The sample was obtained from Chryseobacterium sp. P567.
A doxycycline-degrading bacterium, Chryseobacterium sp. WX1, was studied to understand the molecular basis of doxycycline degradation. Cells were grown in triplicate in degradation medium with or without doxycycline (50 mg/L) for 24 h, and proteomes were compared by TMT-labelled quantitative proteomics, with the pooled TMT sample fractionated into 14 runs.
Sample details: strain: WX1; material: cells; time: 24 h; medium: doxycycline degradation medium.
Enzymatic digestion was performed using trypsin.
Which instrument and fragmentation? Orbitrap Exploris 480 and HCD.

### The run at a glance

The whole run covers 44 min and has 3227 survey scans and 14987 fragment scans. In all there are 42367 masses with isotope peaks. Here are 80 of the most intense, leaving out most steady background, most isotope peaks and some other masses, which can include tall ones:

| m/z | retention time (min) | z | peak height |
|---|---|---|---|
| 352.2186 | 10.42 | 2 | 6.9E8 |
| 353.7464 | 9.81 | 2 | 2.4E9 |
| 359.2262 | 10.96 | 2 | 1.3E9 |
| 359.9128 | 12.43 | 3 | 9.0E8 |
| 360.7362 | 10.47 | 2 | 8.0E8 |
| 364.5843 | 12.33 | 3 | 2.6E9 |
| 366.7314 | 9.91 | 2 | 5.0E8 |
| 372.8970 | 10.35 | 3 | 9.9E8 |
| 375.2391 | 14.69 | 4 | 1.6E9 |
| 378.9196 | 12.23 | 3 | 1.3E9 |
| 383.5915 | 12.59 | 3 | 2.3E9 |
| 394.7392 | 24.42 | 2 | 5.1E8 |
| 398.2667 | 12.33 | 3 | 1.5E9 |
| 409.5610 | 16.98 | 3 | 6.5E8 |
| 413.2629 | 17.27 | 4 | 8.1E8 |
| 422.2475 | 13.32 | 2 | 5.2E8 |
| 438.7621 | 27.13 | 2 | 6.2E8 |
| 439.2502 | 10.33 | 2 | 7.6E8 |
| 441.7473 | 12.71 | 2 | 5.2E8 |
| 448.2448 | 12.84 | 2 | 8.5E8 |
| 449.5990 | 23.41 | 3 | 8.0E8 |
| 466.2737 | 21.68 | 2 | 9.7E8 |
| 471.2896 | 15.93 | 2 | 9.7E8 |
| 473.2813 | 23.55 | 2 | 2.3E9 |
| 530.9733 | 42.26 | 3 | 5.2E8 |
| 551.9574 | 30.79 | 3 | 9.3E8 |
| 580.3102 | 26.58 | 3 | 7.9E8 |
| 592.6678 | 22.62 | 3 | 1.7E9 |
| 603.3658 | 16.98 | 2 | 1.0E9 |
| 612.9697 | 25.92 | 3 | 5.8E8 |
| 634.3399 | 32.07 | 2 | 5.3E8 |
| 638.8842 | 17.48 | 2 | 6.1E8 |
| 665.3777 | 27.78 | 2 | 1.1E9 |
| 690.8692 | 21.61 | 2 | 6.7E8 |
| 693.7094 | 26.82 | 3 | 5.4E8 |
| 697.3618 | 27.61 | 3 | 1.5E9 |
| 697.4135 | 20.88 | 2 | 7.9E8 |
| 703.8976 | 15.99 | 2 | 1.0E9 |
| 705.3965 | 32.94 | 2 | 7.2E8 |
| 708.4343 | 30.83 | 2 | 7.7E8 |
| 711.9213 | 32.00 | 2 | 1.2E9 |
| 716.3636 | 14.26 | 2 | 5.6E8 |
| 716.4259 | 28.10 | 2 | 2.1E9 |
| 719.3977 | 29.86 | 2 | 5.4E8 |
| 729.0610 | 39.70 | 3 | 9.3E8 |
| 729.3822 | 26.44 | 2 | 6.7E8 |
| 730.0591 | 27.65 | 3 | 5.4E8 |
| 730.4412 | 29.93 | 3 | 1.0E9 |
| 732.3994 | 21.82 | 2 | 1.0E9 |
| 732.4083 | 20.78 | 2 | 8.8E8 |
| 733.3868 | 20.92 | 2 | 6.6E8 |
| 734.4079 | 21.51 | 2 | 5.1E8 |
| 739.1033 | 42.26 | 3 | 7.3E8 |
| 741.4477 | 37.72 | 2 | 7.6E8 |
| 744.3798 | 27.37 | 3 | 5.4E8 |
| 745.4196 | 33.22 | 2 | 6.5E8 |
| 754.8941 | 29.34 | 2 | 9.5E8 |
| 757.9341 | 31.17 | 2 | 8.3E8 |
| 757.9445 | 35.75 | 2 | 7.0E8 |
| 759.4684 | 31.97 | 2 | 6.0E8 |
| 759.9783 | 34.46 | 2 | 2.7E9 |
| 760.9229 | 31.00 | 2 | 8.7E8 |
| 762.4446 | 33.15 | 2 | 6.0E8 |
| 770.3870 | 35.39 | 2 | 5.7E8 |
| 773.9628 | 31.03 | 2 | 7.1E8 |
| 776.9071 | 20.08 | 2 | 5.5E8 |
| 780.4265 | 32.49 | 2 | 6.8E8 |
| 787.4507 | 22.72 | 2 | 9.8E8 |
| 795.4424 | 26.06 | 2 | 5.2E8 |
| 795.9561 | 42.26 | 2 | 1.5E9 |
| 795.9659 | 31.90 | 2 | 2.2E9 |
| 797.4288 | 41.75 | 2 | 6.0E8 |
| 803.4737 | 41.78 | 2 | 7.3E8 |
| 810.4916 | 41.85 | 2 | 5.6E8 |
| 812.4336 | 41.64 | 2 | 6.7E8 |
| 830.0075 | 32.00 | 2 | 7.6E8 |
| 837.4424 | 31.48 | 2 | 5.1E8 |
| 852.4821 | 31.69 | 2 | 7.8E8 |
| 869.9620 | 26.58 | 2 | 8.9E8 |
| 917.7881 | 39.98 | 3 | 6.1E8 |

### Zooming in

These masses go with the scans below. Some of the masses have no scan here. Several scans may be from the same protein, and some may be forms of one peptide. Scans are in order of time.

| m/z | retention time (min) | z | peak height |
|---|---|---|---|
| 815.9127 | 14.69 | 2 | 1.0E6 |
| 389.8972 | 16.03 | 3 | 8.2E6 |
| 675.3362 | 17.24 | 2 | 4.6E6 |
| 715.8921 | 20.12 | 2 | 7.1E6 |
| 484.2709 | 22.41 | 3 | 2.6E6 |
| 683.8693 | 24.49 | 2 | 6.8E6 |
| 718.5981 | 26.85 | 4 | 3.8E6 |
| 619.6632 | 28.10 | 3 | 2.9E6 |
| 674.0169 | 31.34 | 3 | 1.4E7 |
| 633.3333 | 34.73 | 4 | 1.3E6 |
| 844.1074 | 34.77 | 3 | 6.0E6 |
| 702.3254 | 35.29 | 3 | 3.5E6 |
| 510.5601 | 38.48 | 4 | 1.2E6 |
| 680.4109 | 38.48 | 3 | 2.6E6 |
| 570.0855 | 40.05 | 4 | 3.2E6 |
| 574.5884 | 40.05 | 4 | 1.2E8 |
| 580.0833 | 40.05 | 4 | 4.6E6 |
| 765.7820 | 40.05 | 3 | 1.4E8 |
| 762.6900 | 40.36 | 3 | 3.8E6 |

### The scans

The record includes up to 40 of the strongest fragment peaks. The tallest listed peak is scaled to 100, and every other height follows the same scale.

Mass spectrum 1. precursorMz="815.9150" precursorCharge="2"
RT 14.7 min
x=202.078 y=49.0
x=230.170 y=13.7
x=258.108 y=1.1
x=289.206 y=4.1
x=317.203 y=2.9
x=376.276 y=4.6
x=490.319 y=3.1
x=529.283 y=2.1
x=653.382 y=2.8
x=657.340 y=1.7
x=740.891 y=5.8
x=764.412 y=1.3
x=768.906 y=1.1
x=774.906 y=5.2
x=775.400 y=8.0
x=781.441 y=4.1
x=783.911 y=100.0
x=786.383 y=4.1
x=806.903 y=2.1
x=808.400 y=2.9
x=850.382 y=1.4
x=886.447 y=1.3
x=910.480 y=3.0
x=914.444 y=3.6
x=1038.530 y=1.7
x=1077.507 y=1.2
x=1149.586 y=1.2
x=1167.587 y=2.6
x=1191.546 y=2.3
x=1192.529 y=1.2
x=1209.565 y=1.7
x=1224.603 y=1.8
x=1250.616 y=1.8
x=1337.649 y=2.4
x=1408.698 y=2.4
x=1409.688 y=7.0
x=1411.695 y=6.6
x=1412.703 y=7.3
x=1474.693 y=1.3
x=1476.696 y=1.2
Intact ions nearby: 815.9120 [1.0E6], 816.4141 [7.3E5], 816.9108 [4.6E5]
Call: [+229.1629]-SM[+15.9949]EQEQYNK[+229.1629] (90%)
Source protein: Type VI secretion system contractile sheath small subunit (EU348_16565, A0A411DQP1, Chryseobacterium indologenes)
Annotated peaks: cleaved tag 230.170; a1 289.206; b1 317.203; y1 376.276; y2 490.319; b3-CH4SO 529.283; y3 653.382; b4-CH4SO 657.340; y4-NH3 764.412; y4 781.441; parent-CH4SO 2+ 783.911; b5-CH4SO 786.383; parent-H2O 2+ 806.903; b5 850.382; y5 910.480; b6-CH4SO 914.444; b7-CH4SO 1077.507; y7 1167.587; b8-CH4SO 1191.546; y8-CH4SO 1250.616

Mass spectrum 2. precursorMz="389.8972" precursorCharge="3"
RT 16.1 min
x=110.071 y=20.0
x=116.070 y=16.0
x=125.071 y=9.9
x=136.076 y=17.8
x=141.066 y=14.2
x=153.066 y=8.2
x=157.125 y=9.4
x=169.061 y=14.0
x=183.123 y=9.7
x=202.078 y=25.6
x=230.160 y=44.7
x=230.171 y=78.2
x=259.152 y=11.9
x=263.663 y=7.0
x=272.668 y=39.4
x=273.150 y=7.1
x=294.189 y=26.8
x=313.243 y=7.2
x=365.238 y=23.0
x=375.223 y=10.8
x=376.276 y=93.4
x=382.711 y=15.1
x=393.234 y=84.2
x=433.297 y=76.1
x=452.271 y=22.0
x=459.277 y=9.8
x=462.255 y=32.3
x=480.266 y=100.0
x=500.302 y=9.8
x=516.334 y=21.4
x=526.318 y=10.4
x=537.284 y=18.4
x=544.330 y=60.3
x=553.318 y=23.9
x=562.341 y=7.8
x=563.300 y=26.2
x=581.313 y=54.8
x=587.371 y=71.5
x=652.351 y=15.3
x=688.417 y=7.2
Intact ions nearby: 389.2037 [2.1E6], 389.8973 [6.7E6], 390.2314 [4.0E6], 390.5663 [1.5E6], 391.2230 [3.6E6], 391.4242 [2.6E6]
Call: [+229.1629]-YSTAT[-18.0106]GK[+229.1629] (90%)
Source protein: DUF4595 domain-containing protein (EU348_17445, A0A411DR71, Chryseobacterium indologenes)
Annotated peaks: imm. Y 136.076; int T[-18.0106]G 141.066; cleaved tag 230.171; y4 2+ 294.189; a1 365.238; y1 376.276; b1 393.234; y2 433.297; a2 452.271; b2-H2O 462.255; b2 480.266; y3 516.334; a3 553.318; b3-H2O 563.300; b3 581.313; y4 587.371; b4 652.351; y5 688.417

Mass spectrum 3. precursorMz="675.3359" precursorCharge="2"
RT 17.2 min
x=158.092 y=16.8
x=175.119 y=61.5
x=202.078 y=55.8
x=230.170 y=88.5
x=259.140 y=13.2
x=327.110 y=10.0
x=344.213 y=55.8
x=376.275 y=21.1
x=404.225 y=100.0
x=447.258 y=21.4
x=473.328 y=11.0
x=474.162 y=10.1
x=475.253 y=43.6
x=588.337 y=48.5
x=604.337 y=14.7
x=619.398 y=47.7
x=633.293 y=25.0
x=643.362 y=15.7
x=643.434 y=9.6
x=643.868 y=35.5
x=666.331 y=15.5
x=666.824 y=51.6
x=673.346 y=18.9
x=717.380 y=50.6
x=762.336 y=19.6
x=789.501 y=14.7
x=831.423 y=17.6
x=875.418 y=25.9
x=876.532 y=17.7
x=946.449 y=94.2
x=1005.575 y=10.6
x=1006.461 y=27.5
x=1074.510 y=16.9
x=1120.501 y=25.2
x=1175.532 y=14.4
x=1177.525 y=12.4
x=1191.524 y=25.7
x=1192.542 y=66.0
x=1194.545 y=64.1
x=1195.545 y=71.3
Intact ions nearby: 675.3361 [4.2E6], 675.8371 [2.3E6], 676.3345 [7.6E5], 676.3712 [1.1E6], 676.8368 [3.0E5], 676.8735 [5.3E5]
Call: [+229.1629]-NMLENDQTR (99%)
Source protein: Type VI secretion system contractile sheath small subunit (EU348_16565, A0A411DQP1, Chryseobacterium indologenes)
Annotated peaks: y1-NH3 158.092; y1 175.119; cleaved tag 230.170; y2-NH3 259.140; b1 344.213; y3 404.225; a2 447.258; b2 475.253; b3 588.337; y5 633.293; parent-H2O 2+ 666.331; parent-NH3 2+ 666.824; b4 717.380; y6 762.336; b5 831.423; y7 875.418; b6 946.449; y8 1006.461; b7 1074.510

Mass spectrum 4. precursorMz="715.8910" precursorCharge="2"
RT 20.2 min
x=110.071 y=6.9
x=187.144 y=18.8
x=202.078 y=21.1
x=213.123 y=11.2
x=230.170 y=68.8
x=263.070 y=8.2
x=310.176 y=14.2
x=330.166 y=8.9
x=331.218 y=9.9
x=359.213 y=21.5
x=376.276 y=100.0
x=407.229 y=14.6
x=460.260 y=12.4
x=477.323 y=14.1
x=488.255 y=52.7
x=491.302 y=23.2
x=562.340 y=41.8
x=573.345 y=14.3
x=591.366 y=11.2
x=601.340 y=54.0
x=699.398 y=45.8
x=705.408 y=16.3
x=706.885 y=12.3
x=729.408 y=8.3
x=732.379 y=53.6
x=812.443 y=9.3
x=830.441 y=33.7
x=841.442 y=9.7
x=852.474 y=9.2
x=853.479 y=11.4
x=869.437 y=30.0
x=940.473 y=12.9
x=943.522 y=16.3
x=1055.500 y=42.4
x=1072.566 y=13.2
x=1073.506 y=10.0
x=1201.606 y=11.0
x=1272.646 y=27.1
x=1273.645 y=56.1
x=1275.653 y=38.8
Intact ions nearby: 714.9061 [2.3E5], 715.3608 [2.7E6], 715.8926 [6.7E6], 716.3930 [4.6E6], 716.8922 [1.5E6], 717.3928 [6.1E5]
Call: [+229.1629]-EELMHADK[+229.1629] (99%)
Source protein: Ferritin (EG352_17660, A0AAD1DX14, Chryseobacterium indologenes)
Annotated peaks: imm. H 110.071; cleaved tag 230.170; a1 331.218; b1 359.213; y1 376.276; a2 460.260; b2 488.255; y2 491.302; y3 562.340; a3 573.345; b3 601.340; y4 699.398; parent-H2O 2+ 706.885; b4 732.379; y5 830.441; a5 841.442; b5 869.437; b6 940.473; y6 943.522; b7 1055.500; y7 1072.566

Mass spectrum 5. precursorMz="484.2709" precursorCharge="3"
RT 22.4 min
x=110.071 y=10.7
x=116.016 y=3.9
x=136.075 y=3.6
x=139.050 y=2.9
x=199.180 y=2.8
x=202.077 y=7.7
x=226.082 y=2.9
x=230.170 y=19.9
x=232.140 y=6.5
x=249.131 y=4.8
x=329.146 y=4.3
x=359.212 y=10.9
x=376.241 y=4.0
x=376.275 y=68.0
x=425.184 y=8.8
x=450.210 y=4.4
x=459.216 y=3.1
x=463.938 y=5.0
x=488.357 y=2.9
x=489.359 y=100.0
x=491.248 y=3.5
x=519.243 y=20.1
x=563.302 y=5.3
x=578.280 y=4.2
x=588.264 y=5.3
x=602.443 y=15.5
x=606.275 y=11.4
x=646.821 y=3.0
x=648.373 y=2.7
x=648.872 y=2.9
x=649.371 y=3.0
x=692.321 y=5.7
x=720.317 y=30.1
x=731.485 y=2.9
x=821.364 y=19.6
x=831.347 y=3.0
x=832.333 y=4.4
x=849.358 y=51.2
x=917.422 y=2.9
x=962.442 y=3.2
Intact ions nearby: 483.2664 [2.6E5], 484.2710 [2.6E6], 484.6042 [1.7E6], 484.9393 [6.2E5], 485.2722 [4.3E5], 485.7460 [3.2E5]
Call: [+229.1629]-EC[+57.0215]SNEIIK[+229.1629] (99%)
Source protein: DNA repair protein RadA (radA, A0A5R9PLF9, Chryseobacterium indologenes)
Annotated peaks: cleaved tag 230.170; b1 359.212; y1 376.275; y2 489.359; a2 491.248; b2 519.243; a3 578.280; b3-H2O 588.264; y3 602.443; b3 606.275; a4 692.321; b4 720.317; y4 731.485; a5 821.364; b5-H2O 831.347; b5-NH3 832.333; b5 849.358; b6 962.442

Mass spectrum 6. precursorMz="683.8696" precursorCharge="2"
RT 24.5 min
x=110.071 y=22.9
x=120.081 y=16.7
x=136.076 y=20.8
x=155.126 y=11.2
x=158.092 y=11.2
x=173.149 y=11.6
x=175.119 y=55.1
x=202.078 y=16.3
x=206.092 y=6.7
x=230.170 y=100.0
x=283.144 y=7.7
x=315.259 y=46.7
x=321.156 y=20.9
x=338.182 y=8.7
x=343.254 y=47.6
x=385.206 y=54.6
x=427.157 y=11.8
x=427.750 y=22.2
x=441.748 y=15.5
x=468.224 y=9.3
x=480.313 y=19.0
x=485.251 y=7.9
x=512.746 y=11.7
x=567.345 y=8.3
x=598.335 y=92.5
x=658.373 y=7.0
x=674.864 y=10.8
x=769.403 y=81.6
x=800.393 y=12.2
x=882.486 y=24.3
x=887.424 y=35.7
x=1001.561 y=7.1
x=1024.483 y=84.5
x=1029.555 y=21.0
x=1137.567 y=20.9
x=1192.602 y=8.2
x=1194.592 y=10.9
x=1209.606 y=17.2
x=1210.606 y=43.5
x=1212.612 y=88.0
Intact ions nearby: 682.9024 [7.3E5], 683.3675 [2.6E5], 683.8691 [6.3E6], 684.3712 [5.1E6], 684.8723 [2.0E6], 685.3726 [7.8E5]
Call: [+229.1629]-IHSSDIFYR (99%)
Source protein: Uridine phosphorylase (deoD, A0A5R9PST0, Chryseobacterium indologenes)
Annotated peaks: imm. H 110.071; imm. F 120.081; imm. Y 136.076; y1-NH3 158.092; y1 175.119; cleaved tag 230.170; a1 315.259; y2-NH3 321.156; y2 338.182; b1 343.254; b5 2+ 385.206; int HSSD 427.157; b6 2+ 441.748; y3-NH3 468.224; b2 480.313; y3 485.251; y8 2+ 512.746; b3 567.345; y4 598.335; parent-H2O 2+ 674.864; b5 769.403; y6 800.393; b6 882.486; y7 887.424; a7 1001.561; y8 1024.483; b7 1029.555

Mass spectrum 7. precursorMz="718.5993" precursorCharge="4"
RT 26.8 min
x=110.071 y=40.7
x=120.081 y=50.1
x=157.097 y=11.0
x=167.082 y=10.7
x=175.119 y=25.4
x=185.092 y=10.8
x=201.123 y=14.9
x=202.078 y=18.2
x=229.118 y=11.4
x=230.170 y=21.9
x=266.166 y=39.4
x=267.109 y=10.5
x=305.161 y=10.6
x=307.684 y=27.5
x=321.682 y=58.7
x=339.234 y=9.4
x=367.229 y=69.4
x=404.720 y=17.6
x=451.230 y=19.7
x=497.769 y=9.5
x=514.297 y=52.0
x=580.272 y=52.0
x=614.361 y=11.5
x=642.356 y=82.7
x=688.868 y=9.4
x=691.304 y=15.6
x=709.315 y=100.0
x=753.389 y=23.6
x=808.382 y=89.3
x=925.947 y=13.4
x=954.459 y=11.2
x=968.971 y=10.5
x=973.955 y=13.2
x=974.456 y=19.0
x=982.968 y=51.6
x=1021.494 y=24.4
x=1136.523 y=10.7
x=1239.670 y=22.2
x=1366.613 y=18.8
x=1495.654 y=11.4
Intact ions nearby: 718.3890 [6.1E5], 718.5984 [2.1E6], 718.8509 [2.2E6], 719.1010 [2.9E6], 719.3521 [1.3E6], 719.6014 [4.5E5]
Call: [+229.1629]-HFQPSVSVQHETEDGGVVEEEFR (99%)
Source protein: Type VI secretion system contractile sheath small subunit (EU348_16565, A0A411DQP1, Chryseobacterium indologenes)
Annotated peaks: imm. H 110.071; imm. F 120.081; int GV 157.097; int PS-H2O 167.082; y1 175.119; int PS 185.092; int VE-CO 201.123; int VE 229.118; cleaved tag 230.170; int HE 267.109; y2-NH3 305.161; b3 2+ 321.682; a1 339.234; b1 367.229; b5-H2O 2+ 404.720; y3 451.230; b7-H2O 2+ 497.769; b2 514.297; y4 580.272; a3 614.361; b3 642.356; b10 2+ 688.868; y5-H2O 691.304; y5 709.315; b11 2+ 753.389; y6 808.382; b14 2+ 925.947; b15 2+ 954.459; b16-NH3 2+ 974.456; b16 2+ 982.968; y9 1021.494; y10 1136.523; b9 1239.670; y12 1366.613; y13 1495.654

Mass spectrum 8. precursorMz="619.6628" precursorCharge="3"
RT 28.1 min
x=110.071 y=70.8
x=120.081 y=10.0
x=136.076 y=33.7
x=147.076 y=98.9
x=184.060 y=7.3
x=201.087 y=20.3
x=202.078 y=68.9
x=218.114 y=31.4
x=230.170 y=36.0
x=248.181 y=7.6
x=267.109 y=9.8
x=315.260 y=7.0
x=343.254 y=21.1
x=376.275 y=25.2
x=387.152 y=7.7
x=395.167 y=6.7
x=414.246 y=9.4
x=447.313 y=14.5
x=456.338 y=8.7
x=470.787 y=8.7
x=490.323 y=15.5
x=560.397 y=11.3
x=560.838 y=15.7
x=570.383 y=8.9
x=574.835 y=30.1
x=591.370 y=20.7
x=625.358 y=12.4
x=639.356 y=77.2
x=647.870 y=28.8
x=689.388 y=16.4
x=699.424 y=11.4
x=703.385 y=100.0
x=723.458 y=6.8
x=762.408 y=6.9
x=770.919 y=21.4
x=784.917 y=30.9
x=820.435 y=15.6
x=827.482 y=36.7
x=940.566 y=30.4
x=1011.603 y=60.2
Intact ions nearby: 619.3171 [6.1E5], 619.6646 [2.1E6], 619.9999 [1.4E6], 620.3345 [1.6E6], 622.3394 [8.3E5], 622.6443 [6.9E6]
Call: [+229.1629]-LINEQIAHEQYAAQ (99%)
Source protein: Ferritin (EG352_17660, A0AAD1DX14, Chryseobacterium indologenes)
Annotated peaks: imm. H 110.071; imm. Y 136.076; y1 147.076; y2-NH3 201.087; y2 218.114; cleaved tag 230.170; int HE 267.109; a1 315.260; b1 343.254; int HEQ 395.167; b2 456.338; b3 570.383; b8 2+ 574.835; b9 2+ 639.356; b4 699.424; b10 2+ 703.385; b11 2+ 784.917; b12 2+ 820.435; b5 827.482; b6 940.566; b7 1011.603

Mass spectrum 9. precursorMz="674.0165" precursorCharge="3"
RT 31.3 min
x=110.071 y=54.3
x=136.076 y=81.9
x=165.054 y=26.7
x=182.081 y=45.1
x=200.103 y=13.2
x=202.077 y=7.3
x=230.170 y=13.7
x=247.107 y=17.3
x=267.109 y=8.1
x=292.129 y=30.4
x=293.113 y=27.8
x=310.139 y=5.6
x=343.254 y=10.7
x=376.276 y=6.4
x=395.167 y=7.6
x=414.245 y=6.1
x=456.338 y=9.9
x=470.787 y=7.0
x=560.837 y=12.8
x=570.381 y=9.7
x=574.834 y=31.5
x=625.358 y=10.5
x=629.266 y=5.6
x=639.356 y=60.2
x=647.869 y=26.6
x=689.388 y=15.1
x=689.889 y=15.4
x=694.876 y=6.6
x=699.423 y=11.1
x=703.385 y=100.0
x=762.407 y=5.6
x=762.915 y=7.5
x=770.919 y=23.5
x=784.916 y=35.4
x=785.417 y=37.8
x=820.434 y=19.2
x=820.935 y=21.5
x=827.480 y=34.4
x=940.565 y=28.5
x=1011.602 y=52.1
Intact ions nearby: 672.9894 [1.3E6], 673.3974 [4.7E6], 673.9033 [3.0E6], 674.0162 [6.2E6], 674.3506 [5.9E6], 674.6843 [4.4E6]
Relative to scan 8, the neutral mass is about 163.06 Da heavier. Shared peaks include that scan's b5, b6, b7, b8 2+, b9 2+, b10 2+, b11 2+ and b12 2+. Moved by the same mass: scan 8's y1 to 310.139 (y2 here).
Call: [+229.1629]-LINEQIAHEQYAAQY (99%)
Source protein: Ferritin (EG352_17660, A0AAD1DX14, Chryseobacterium indologenes)
Annotated peaks: imm. H 110.071; imm. Y 136.076; y1 182.081; int AQ 200.103; cleaved tag 230.170; int HE 267.109; y2-H2O 292.129; y2-NH3 293.113; y2 310.139; b1 343.254; int HEQ 395.167; b2 456.338; b3 570.381; b8 2+ 574.834; b9 2+ 639.356; b10-NH3 2+ 694.876; b4 699.423; b10 2+ 703.385; b11 2+ 784.916; b11 2+ M+1 785.417; b12 2+ 820.434; b12 2+ M+1 820.935; b5 827.480; b6 940.565; b7 1011.602

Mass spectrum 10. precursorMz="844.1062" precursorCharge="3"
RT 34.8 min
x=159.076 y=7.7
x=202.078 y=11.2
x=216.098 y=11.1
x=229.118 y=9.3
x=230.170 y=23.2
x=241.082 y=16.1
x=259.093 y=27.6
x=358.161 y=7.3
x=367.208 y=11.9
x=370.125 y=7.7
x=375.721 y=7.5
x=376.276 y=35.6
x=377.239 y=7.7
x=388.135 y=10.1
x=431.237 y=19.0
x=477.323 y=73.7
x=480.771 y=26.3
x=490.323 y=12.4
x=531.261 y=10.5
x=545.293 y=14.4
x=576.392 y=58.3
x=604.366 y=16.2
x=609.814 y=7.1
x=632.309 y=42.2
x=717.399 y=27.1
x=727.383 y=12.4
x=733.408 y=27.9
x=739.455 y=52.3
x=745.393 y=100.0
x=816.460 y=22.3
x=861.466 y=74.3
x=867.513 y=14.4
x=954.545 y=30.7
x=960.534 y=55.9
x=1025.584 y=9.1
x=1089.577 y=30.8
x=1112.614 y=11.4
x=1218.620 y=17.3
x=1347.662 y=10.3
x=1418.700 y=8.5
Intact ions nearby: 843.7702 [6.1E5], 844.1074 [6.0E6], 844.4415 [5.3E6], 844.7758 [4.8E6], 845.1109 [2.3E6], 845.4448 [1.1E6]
Call: [+229.1629]-FINEQVEEEASASQYVTK[+229.1629] (99%)
Source protein: Ferritin (EG352_17660, A0AAD1DX14, Chryseobacterium indologenes)
Annotated peaks: int AS 159.076; int SQ 216.098; int VE 229.118; cleaved tag 230.170; int EE-H2O 241.082; int EE 259.093; int VEE 358.161; int EEE-H2O 370.125; y1 376.276; b1 377.239; int EEE 388.135; y2 477.323; b2 490.323; y3 576.392; b3 604.366; b4 733.408; y4 739.455; b5 861.466; y5 867.513; y6 954.545; b6 960.534; y7 1025.584; b7 1089.577; y8 1112.614; b8 1218.620; b9 1347.662; b10 1418.700

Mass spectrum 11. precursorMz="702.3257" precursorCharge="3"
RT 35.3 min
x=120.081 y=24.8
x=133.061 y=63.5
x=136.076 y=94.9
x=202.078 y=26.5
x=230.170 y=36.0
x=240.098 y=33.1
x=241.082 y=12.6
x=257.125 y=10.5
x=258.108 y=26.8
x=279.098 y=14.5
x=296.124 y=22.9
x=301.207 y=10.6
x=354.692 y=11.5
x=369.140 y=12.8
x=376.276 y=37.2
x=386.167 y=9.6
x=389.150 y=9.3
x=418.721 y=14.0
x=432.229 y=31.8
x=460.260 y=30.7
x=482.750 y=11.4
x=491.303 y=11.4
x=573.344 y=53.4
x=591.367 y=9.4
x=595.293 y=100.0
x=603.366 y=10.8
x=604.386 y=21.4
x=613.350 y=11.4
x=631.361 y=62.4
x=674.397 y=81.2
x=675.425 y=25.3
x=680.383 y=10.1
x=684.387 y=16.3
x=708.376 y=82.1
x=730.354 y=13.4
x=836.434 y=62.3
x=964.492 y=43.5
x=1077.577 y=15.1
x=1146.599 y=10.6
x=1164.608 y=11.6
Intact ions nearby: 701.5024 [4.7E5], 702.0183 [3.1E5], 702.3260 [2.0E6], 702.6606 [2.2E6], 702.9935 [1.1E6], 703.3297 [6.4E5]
Call: [+229.1629]-SDYLQQLSMEQEQYN (99%)
Source protein: Type VI secretion system contractile sheath small subunit (EU348_16565, A0A411DQP1, Chryseobacterium indologenes)
Annotated peaks: y1 133.061; imm. Y 136.076; cleaved tag 230.170; int EQ-H2O 240.098; int QQ 257.125; int EQ 258.108; y2-NH3 279.098; y2 296.124; int QEQ 386.167; int MEQ 389.150; b2 432.229; b3 595.293; a4 680.383; b4 708.376; b5 836.434; b6 964.492; b7 1077.577; b8-H2O 1146.599; b8 1164.608

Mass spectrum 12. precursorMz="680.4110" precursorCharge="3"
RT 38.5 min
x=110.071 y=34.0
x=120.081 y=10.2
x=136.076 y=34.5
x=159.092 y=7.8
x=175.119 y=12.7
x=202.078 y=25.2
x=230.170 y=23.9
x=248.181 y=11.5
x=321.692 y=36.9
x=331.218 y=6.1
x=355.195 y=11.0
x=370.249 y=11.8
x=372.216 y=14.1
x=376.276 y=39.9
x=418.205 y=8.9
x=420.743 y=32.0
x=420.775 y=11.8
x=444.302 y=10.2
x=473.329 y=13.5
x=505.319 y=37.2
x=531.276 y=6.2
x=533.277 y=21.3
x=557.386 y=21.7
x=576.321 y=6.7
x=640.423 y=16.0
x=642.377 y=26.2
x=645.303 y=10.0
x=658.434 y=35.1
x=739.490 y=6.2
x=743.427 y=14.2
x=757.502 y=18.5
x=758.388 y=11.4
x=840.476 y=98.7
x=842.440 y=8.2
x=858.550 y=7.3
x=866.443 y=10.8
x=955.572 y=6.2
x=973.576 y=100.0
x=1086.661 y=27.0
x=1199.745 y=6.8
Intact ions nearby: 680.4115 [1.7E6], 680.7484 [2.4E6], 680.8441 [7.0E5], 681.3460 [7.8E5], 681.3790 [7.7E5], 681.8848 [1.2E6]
Call: [+229.1629]-TILTVTDIIPTHEK[+229.1629] (99%)
Source protein: Uridine phosphorylase (deoD, A0A5R9PST0, Chryseobacterium indologenes)
Annotated peaks: imm. H 110.071; cleaved tag 230.170; y3 2+ 321.692; b1 331.218; y4 2+ 372.216; y1 376.276; y5 2+ 420.743; b2 444.302; y2 505.319; b3 557.386; b4-H2O 640.423; y3 642.377; b4 658.434; b5-H2O 739.490; y4 743.427; b5 757.502; y5 840.476; b6 858.550; b7-H2O 955.572; b7 973.576; b8 1086.661; b9 1199.745

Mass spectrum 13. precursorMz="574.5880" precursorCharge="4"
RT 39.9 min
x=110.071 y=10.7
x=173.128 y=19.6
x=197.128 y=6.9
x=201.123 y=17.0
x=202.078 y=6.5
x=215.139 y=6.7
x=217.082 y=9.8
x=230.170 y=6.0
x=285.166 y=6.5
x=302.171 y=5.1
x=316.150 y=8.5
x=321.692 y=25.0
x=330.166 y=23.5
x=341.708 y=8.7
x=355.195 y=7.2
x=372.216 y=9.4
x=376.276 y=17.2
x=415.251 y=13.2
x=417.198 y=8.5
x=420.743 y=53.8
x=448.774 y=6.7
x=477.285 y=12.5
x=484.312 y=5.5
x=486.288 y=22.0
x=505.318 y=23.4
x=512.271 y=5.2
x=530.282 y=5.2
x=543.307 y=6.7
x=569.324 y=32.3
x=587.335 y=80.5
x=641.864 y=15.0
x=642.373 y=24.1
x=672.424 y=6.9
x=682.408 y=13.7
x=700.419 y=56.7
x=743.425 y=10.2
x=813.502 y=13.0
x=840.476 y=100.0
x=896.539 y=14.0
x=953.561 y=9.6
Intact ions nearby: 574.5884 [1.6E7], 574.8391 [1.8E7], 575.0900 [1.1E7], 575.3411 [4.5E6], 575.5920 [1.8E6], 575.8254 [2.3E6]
Relative to scan 12, this peptide measures about 256.11 Da heavier. The peaks in common include that scan's y1, y2, y3, y3 2+, y4, y4 2+, y5 and y5 2+. Moved by the same mass: scan 12's b1 to 587.335 (b4 here), b2 to 700.419 (b5 here), b3 to 813.502 (b6 here).
Call: [+229.1629]-NAATILTVTDIIPTHEK[+229.1629] (99%)
Source protein: Uridine phosphorylase (deoD, A0A5R9PST0, Chryseobacterium indologenes)
Annotated peaks: imm. H 110.071; int TV-CO 173.128; int TI-H2O 197.128; int TV 201.123; int TI 215.139; int TD 217.082; cleaved tag 230.170; int TVT 302.171; int VTD 316.150; y3 2+ 321.692; int TDI 330.166; y4 2+ 372.216; y1 376.276; b2 415.251; int TVTD 417.198; y5 2+ 420.743; y6 2+ 477.285; b3 486.288; y2 505.318; b4-H2O 569.324; b4 587.335; y9 2+ 641.864; y3 642.373; a5 672.424; b5-H2O 682.408; b5 700.419; y4 743.425; b6 813.502; y5 840.476; b7-H2O 896.539; y6 953.561

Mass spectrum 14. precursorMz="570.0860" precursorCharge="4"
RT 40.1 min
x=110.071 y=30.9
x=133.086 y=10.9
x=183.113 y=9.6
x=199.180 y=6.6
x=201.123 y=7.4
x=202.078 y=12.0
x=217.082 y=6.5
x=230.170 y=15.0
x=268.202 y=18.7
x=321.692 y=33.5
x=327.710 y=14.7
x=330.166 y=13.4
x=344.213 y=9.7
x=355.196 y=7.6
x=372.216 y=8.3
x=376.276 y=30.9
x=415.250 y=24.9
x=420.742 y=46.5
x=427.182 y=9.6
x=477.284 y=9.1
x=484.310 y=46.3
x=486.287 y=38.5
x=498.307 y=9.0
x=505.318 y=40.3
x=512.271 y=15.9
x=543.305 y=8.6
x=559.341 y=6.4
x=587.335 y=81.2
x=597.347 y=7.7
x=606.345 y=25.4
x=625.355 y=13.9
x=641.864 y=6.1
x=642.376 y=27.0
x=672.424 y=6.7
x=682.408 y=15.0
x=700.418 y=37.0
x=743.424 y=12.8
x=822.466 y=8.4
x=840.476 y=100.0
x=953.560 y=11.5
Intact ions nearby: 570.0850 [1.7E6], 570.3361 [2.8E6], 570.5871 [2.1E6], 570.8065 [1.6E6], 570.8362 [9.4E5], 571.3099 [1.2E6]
Relative to scan 13, the neutral mass is about 18.01 Da lighter. Shared peaks include that scan's y3 2+, y4, y4 2+, y5, y5 2+, y6, y6 2+ and y9 2+.
Call: [+229.1629]-NAATILT[-18.0106]VTDIIPTHEK[+229.1629] (80%) / something else (20%)
Source protein: Uridine phosphorylase (deoD, A0A5R9PST0, Chryseobacterium indologenes), if the peptide is right
Annotated peaks: imm. H 110.071; int T[-18.0106]V 183.113; int VT 201.123; int TD 217.082; cleaved tag 230.170; y3 2+ 321.692; int TDI 330.166; b1 344.213; y4 2+ 372.216; y1 376.276; b2 415.250; y5 2+ 420.742; y6 2+ 477.284; b3 486.287; y2 505.318; a4 559.341; b4 587.335; y3-NH3 625.355; y9 2+ 641.864; y3 642.376; a5 672.424; b5-H2O 682.408; b5 700.418; y4 743.424; y5-H2O 822.466; y5 840.476; y6 953.560

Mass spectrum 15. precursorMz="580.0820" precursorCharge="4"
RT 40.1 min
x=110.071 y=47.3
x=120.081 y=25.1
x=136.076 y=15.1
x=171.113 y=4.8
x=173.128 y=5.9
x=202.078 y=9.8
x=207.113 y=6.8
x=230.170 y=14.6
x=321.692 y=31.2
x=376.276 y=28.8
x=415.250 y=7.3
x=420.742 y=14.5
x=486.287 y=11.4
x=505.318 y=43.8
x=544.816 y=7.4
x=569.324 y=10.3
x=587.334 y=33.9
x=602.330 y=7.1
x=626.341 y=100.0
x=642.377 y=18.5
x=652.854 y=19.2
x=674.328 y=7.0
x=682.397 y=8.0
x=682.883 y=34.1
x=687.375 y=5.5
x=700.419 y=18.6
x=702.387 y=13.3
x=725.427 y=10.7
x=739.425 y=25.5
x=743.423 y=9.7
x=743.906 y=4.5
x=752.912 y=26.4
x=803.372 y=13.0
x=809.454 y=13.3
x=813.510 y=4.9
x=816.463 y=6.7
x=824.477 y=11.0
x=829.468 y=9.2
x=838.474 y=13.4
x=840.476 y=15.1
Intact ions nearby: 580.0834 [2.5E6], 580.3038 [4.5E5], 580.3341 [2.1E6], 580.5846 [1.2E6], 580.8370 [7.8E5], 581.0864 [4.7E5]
Relative to scan 13, the neutral mass is about 21.98 Da heavier. Shared peaks include that scan's b6, y1, y2, y3, y3 2+, y4, y5 and y5 2+. Shifted by that mass, divided by the ion's charge: that scan's y9 2+ to 652.854.
Call: [+229.1629]-NAATILTVTDIIPTHEK[+229.1629] and a sodium ion in place of a proton (+21.982 Da), position not fixed by the fragments (90%)
Source protein: Uridine phosphorylase (deoD, A0A5R9PST0, Chryseobacterium indologenes)
Annotated peaks: imm. H 110.071; cleaved tag 230.170; y3 2+ 321.692; y1 376.276; b2 415.250; y5 2+ 420.742; b3 486.287; y2 505.318; b4-H2O 569.324; b4 587.334; y8 2+ 602.330; y3 642.377; y9 2+ 652.854; b5 700.419; y10 2+ 702.387; y4 743.423; y11-H2O 2+ 743.906; y11 2+ 752.912; y12 2+ 809.454; b6 813.510; y5 840.476

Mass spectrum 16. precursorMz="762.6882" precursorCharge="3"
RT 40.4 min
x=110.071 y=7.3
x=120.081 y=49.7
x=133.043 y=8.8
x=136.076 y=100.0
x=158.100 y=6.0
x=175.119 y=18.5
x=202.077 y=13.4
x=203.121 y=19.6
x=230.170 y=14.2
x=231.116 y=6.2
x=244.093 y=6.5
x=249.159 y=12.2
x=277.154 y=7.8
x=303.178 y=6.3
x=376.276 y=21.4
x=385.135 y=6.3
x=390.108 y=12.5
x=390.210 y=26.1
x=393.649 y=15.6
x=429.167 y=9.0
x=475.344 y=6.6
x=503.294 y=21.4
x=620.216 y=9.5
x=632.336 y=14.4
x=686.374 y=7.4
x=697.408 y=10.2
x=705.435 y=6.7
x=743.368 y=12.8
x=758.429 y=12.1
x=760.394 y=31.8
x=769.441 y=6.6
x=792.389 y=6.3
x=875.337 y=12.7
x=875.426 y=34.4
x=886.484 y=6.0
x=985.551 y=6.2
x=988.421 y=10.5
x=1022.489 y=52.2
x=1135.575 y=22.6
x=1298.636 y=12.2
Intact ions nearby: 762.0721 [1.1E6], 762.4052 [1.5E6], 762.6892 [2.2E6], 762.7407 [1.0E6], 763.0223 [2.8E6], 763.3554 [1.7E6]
Call: MVC[+57.0215]DNPSALYLFDQELSQR (99%)
Source protein: Ferritin (EG352_17660, A0AAD1DX14, Chryseobacterium indologenes)
Annotated peaks: imm. F 120.081; imm. C(cam) 133.043; imm. Y 136.076; y1 175.119; a2 203.121; b2 231.116; int DQ 244.093; int LY-CO 249.159; int LY 277.154; y2 303.178; int C[+57.0215]DN 390.108; y3 390.210; y4 503.294; b5 620.216; y5 632.336; y6-NH3 743.368; y6 760.394; b8 875.337; y7 875.426; b9 988.421; y8 1022.489; y9 1135.575; y10 1298.636

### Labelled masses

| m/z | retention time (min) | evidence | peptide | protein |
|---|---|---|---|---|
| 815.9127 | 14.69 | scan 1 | [+229.1629]-SM[+15.9949]EQEQYNK[+229.1629] | Type VI secretion system contractile sheath small subunit (A0A411DQP1) |
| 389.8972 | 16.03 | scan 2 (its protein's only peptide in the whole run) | [+229.1629]-YSTAT[-18.0106]GK[+229.1629] | DUF4595 domain-containing protein (A0A411DR71) (rests on one peptide) |
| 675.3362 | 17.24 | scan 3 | [+229.1629]-NMLENDQTR | Type VI secretion system contractile sheath small subunit (A0A411DQP1) |
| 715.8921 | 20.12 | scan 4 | [+229.1629]-EELMHADK[+229.1629] | Ferritin (A0AAD1DX14) |
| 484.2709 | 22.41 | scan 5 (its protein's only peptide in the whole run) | [+229.1629]-EC[+57.0215]SNEIIK[+229.1629] | radA (rests on one peptide) |
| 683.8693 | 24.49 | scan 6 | [+229.1629]-IHSSDIFYR | deoD |
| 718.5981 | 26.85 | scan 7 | [+229.1629]-HFQPSVSVQHETEDGGVVEEEFR | Type VI secretion system contractile sheath small subunit (A0A411DQP1) |
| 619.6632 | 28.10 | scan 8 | [+229.1629]-LINEQIAHEQYAAQ | Ferritin (A0AAD1DX14) |
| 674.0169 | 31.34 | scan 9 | [+229.1629]-LINEQIAHEQYAAQY | Ferritin (A0AAD1DX14) |
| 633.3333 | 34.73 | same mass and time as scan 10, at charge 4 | [+229.1629]-FINEQVEEEASASQYVTK[+229.1629] | Ferritin (A0AAD1DX14) |
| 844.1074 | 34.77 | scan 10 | [+229.1629]-FINEQVEEEASASQYVTK[+229.1629] | Ferritin (A0AAD1DX14) |
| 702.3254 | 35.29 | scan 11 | [+229.1629]-SDYLQQLSMEQEQYN | Type VI secretion system contractile sheath small subunit (A0A411DQP1) |
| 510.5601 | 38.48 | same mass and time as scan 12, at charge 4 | [+229.1629]-TILTVTDIIPTHEK[+229.1629] | deoD |
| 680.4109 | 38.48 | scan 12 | [+229.1629]-TILTVTDIIPTHEK[+229.1629] | deoD |
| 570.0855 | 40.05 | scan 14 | [+229.1629]-NAATILT[-18.0106]VTDIIPTHEK[+229.1629] (uncertain) | deoD, if the peptide is right |
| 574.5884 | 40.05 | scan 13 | [+229.1629]-NAATILTVTDIIPTHEK[+229.1629] | deoD |
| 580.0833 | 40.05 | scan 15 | [+229.1629]-NAATILTVTDIIPTHEK[+229.1629] and a sodium ion in place of a proton (+21.982 Da), position not fixed by the fragments | deoD |
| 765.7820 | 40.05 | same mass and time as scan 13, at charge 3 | [+229.1629]-NAATILTVTDIIPTHEK[+229.1629] | deoD |
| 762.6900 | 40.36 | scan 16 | MVC[+57.0215]DNPSALYLFDQELSQR | Ferritin (A0AAD1DX14) |

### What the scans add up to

- Scans 1, 3, 7 and 11: 4 peptides of Type VI secretion system contractile sheath small subunit (EU348_16565, A0A411DQP1, Chryseobacterium indologenes). These scans cover residues 96-118, 134-149 and 162-170 of its 186 residues.
- Scans 4, 8, 9, 10 and 16: 5 peptides of Ferritin (EG352_17660, A0AAD1DX14, Chryseobacterium indologenes). These scans cover residues 9-23, 49-56, 123-140 and 143-161 of its 169 residues.
- Scans 6, 12, 13 and 15: 3 peptides of Uridine phosphorylase (deoD, A0A5R9PST0, Chryseobacterium indologenes). These scans cover residues 153-161 and 195-211 of its 236 residues. Scan 14 may belong here too.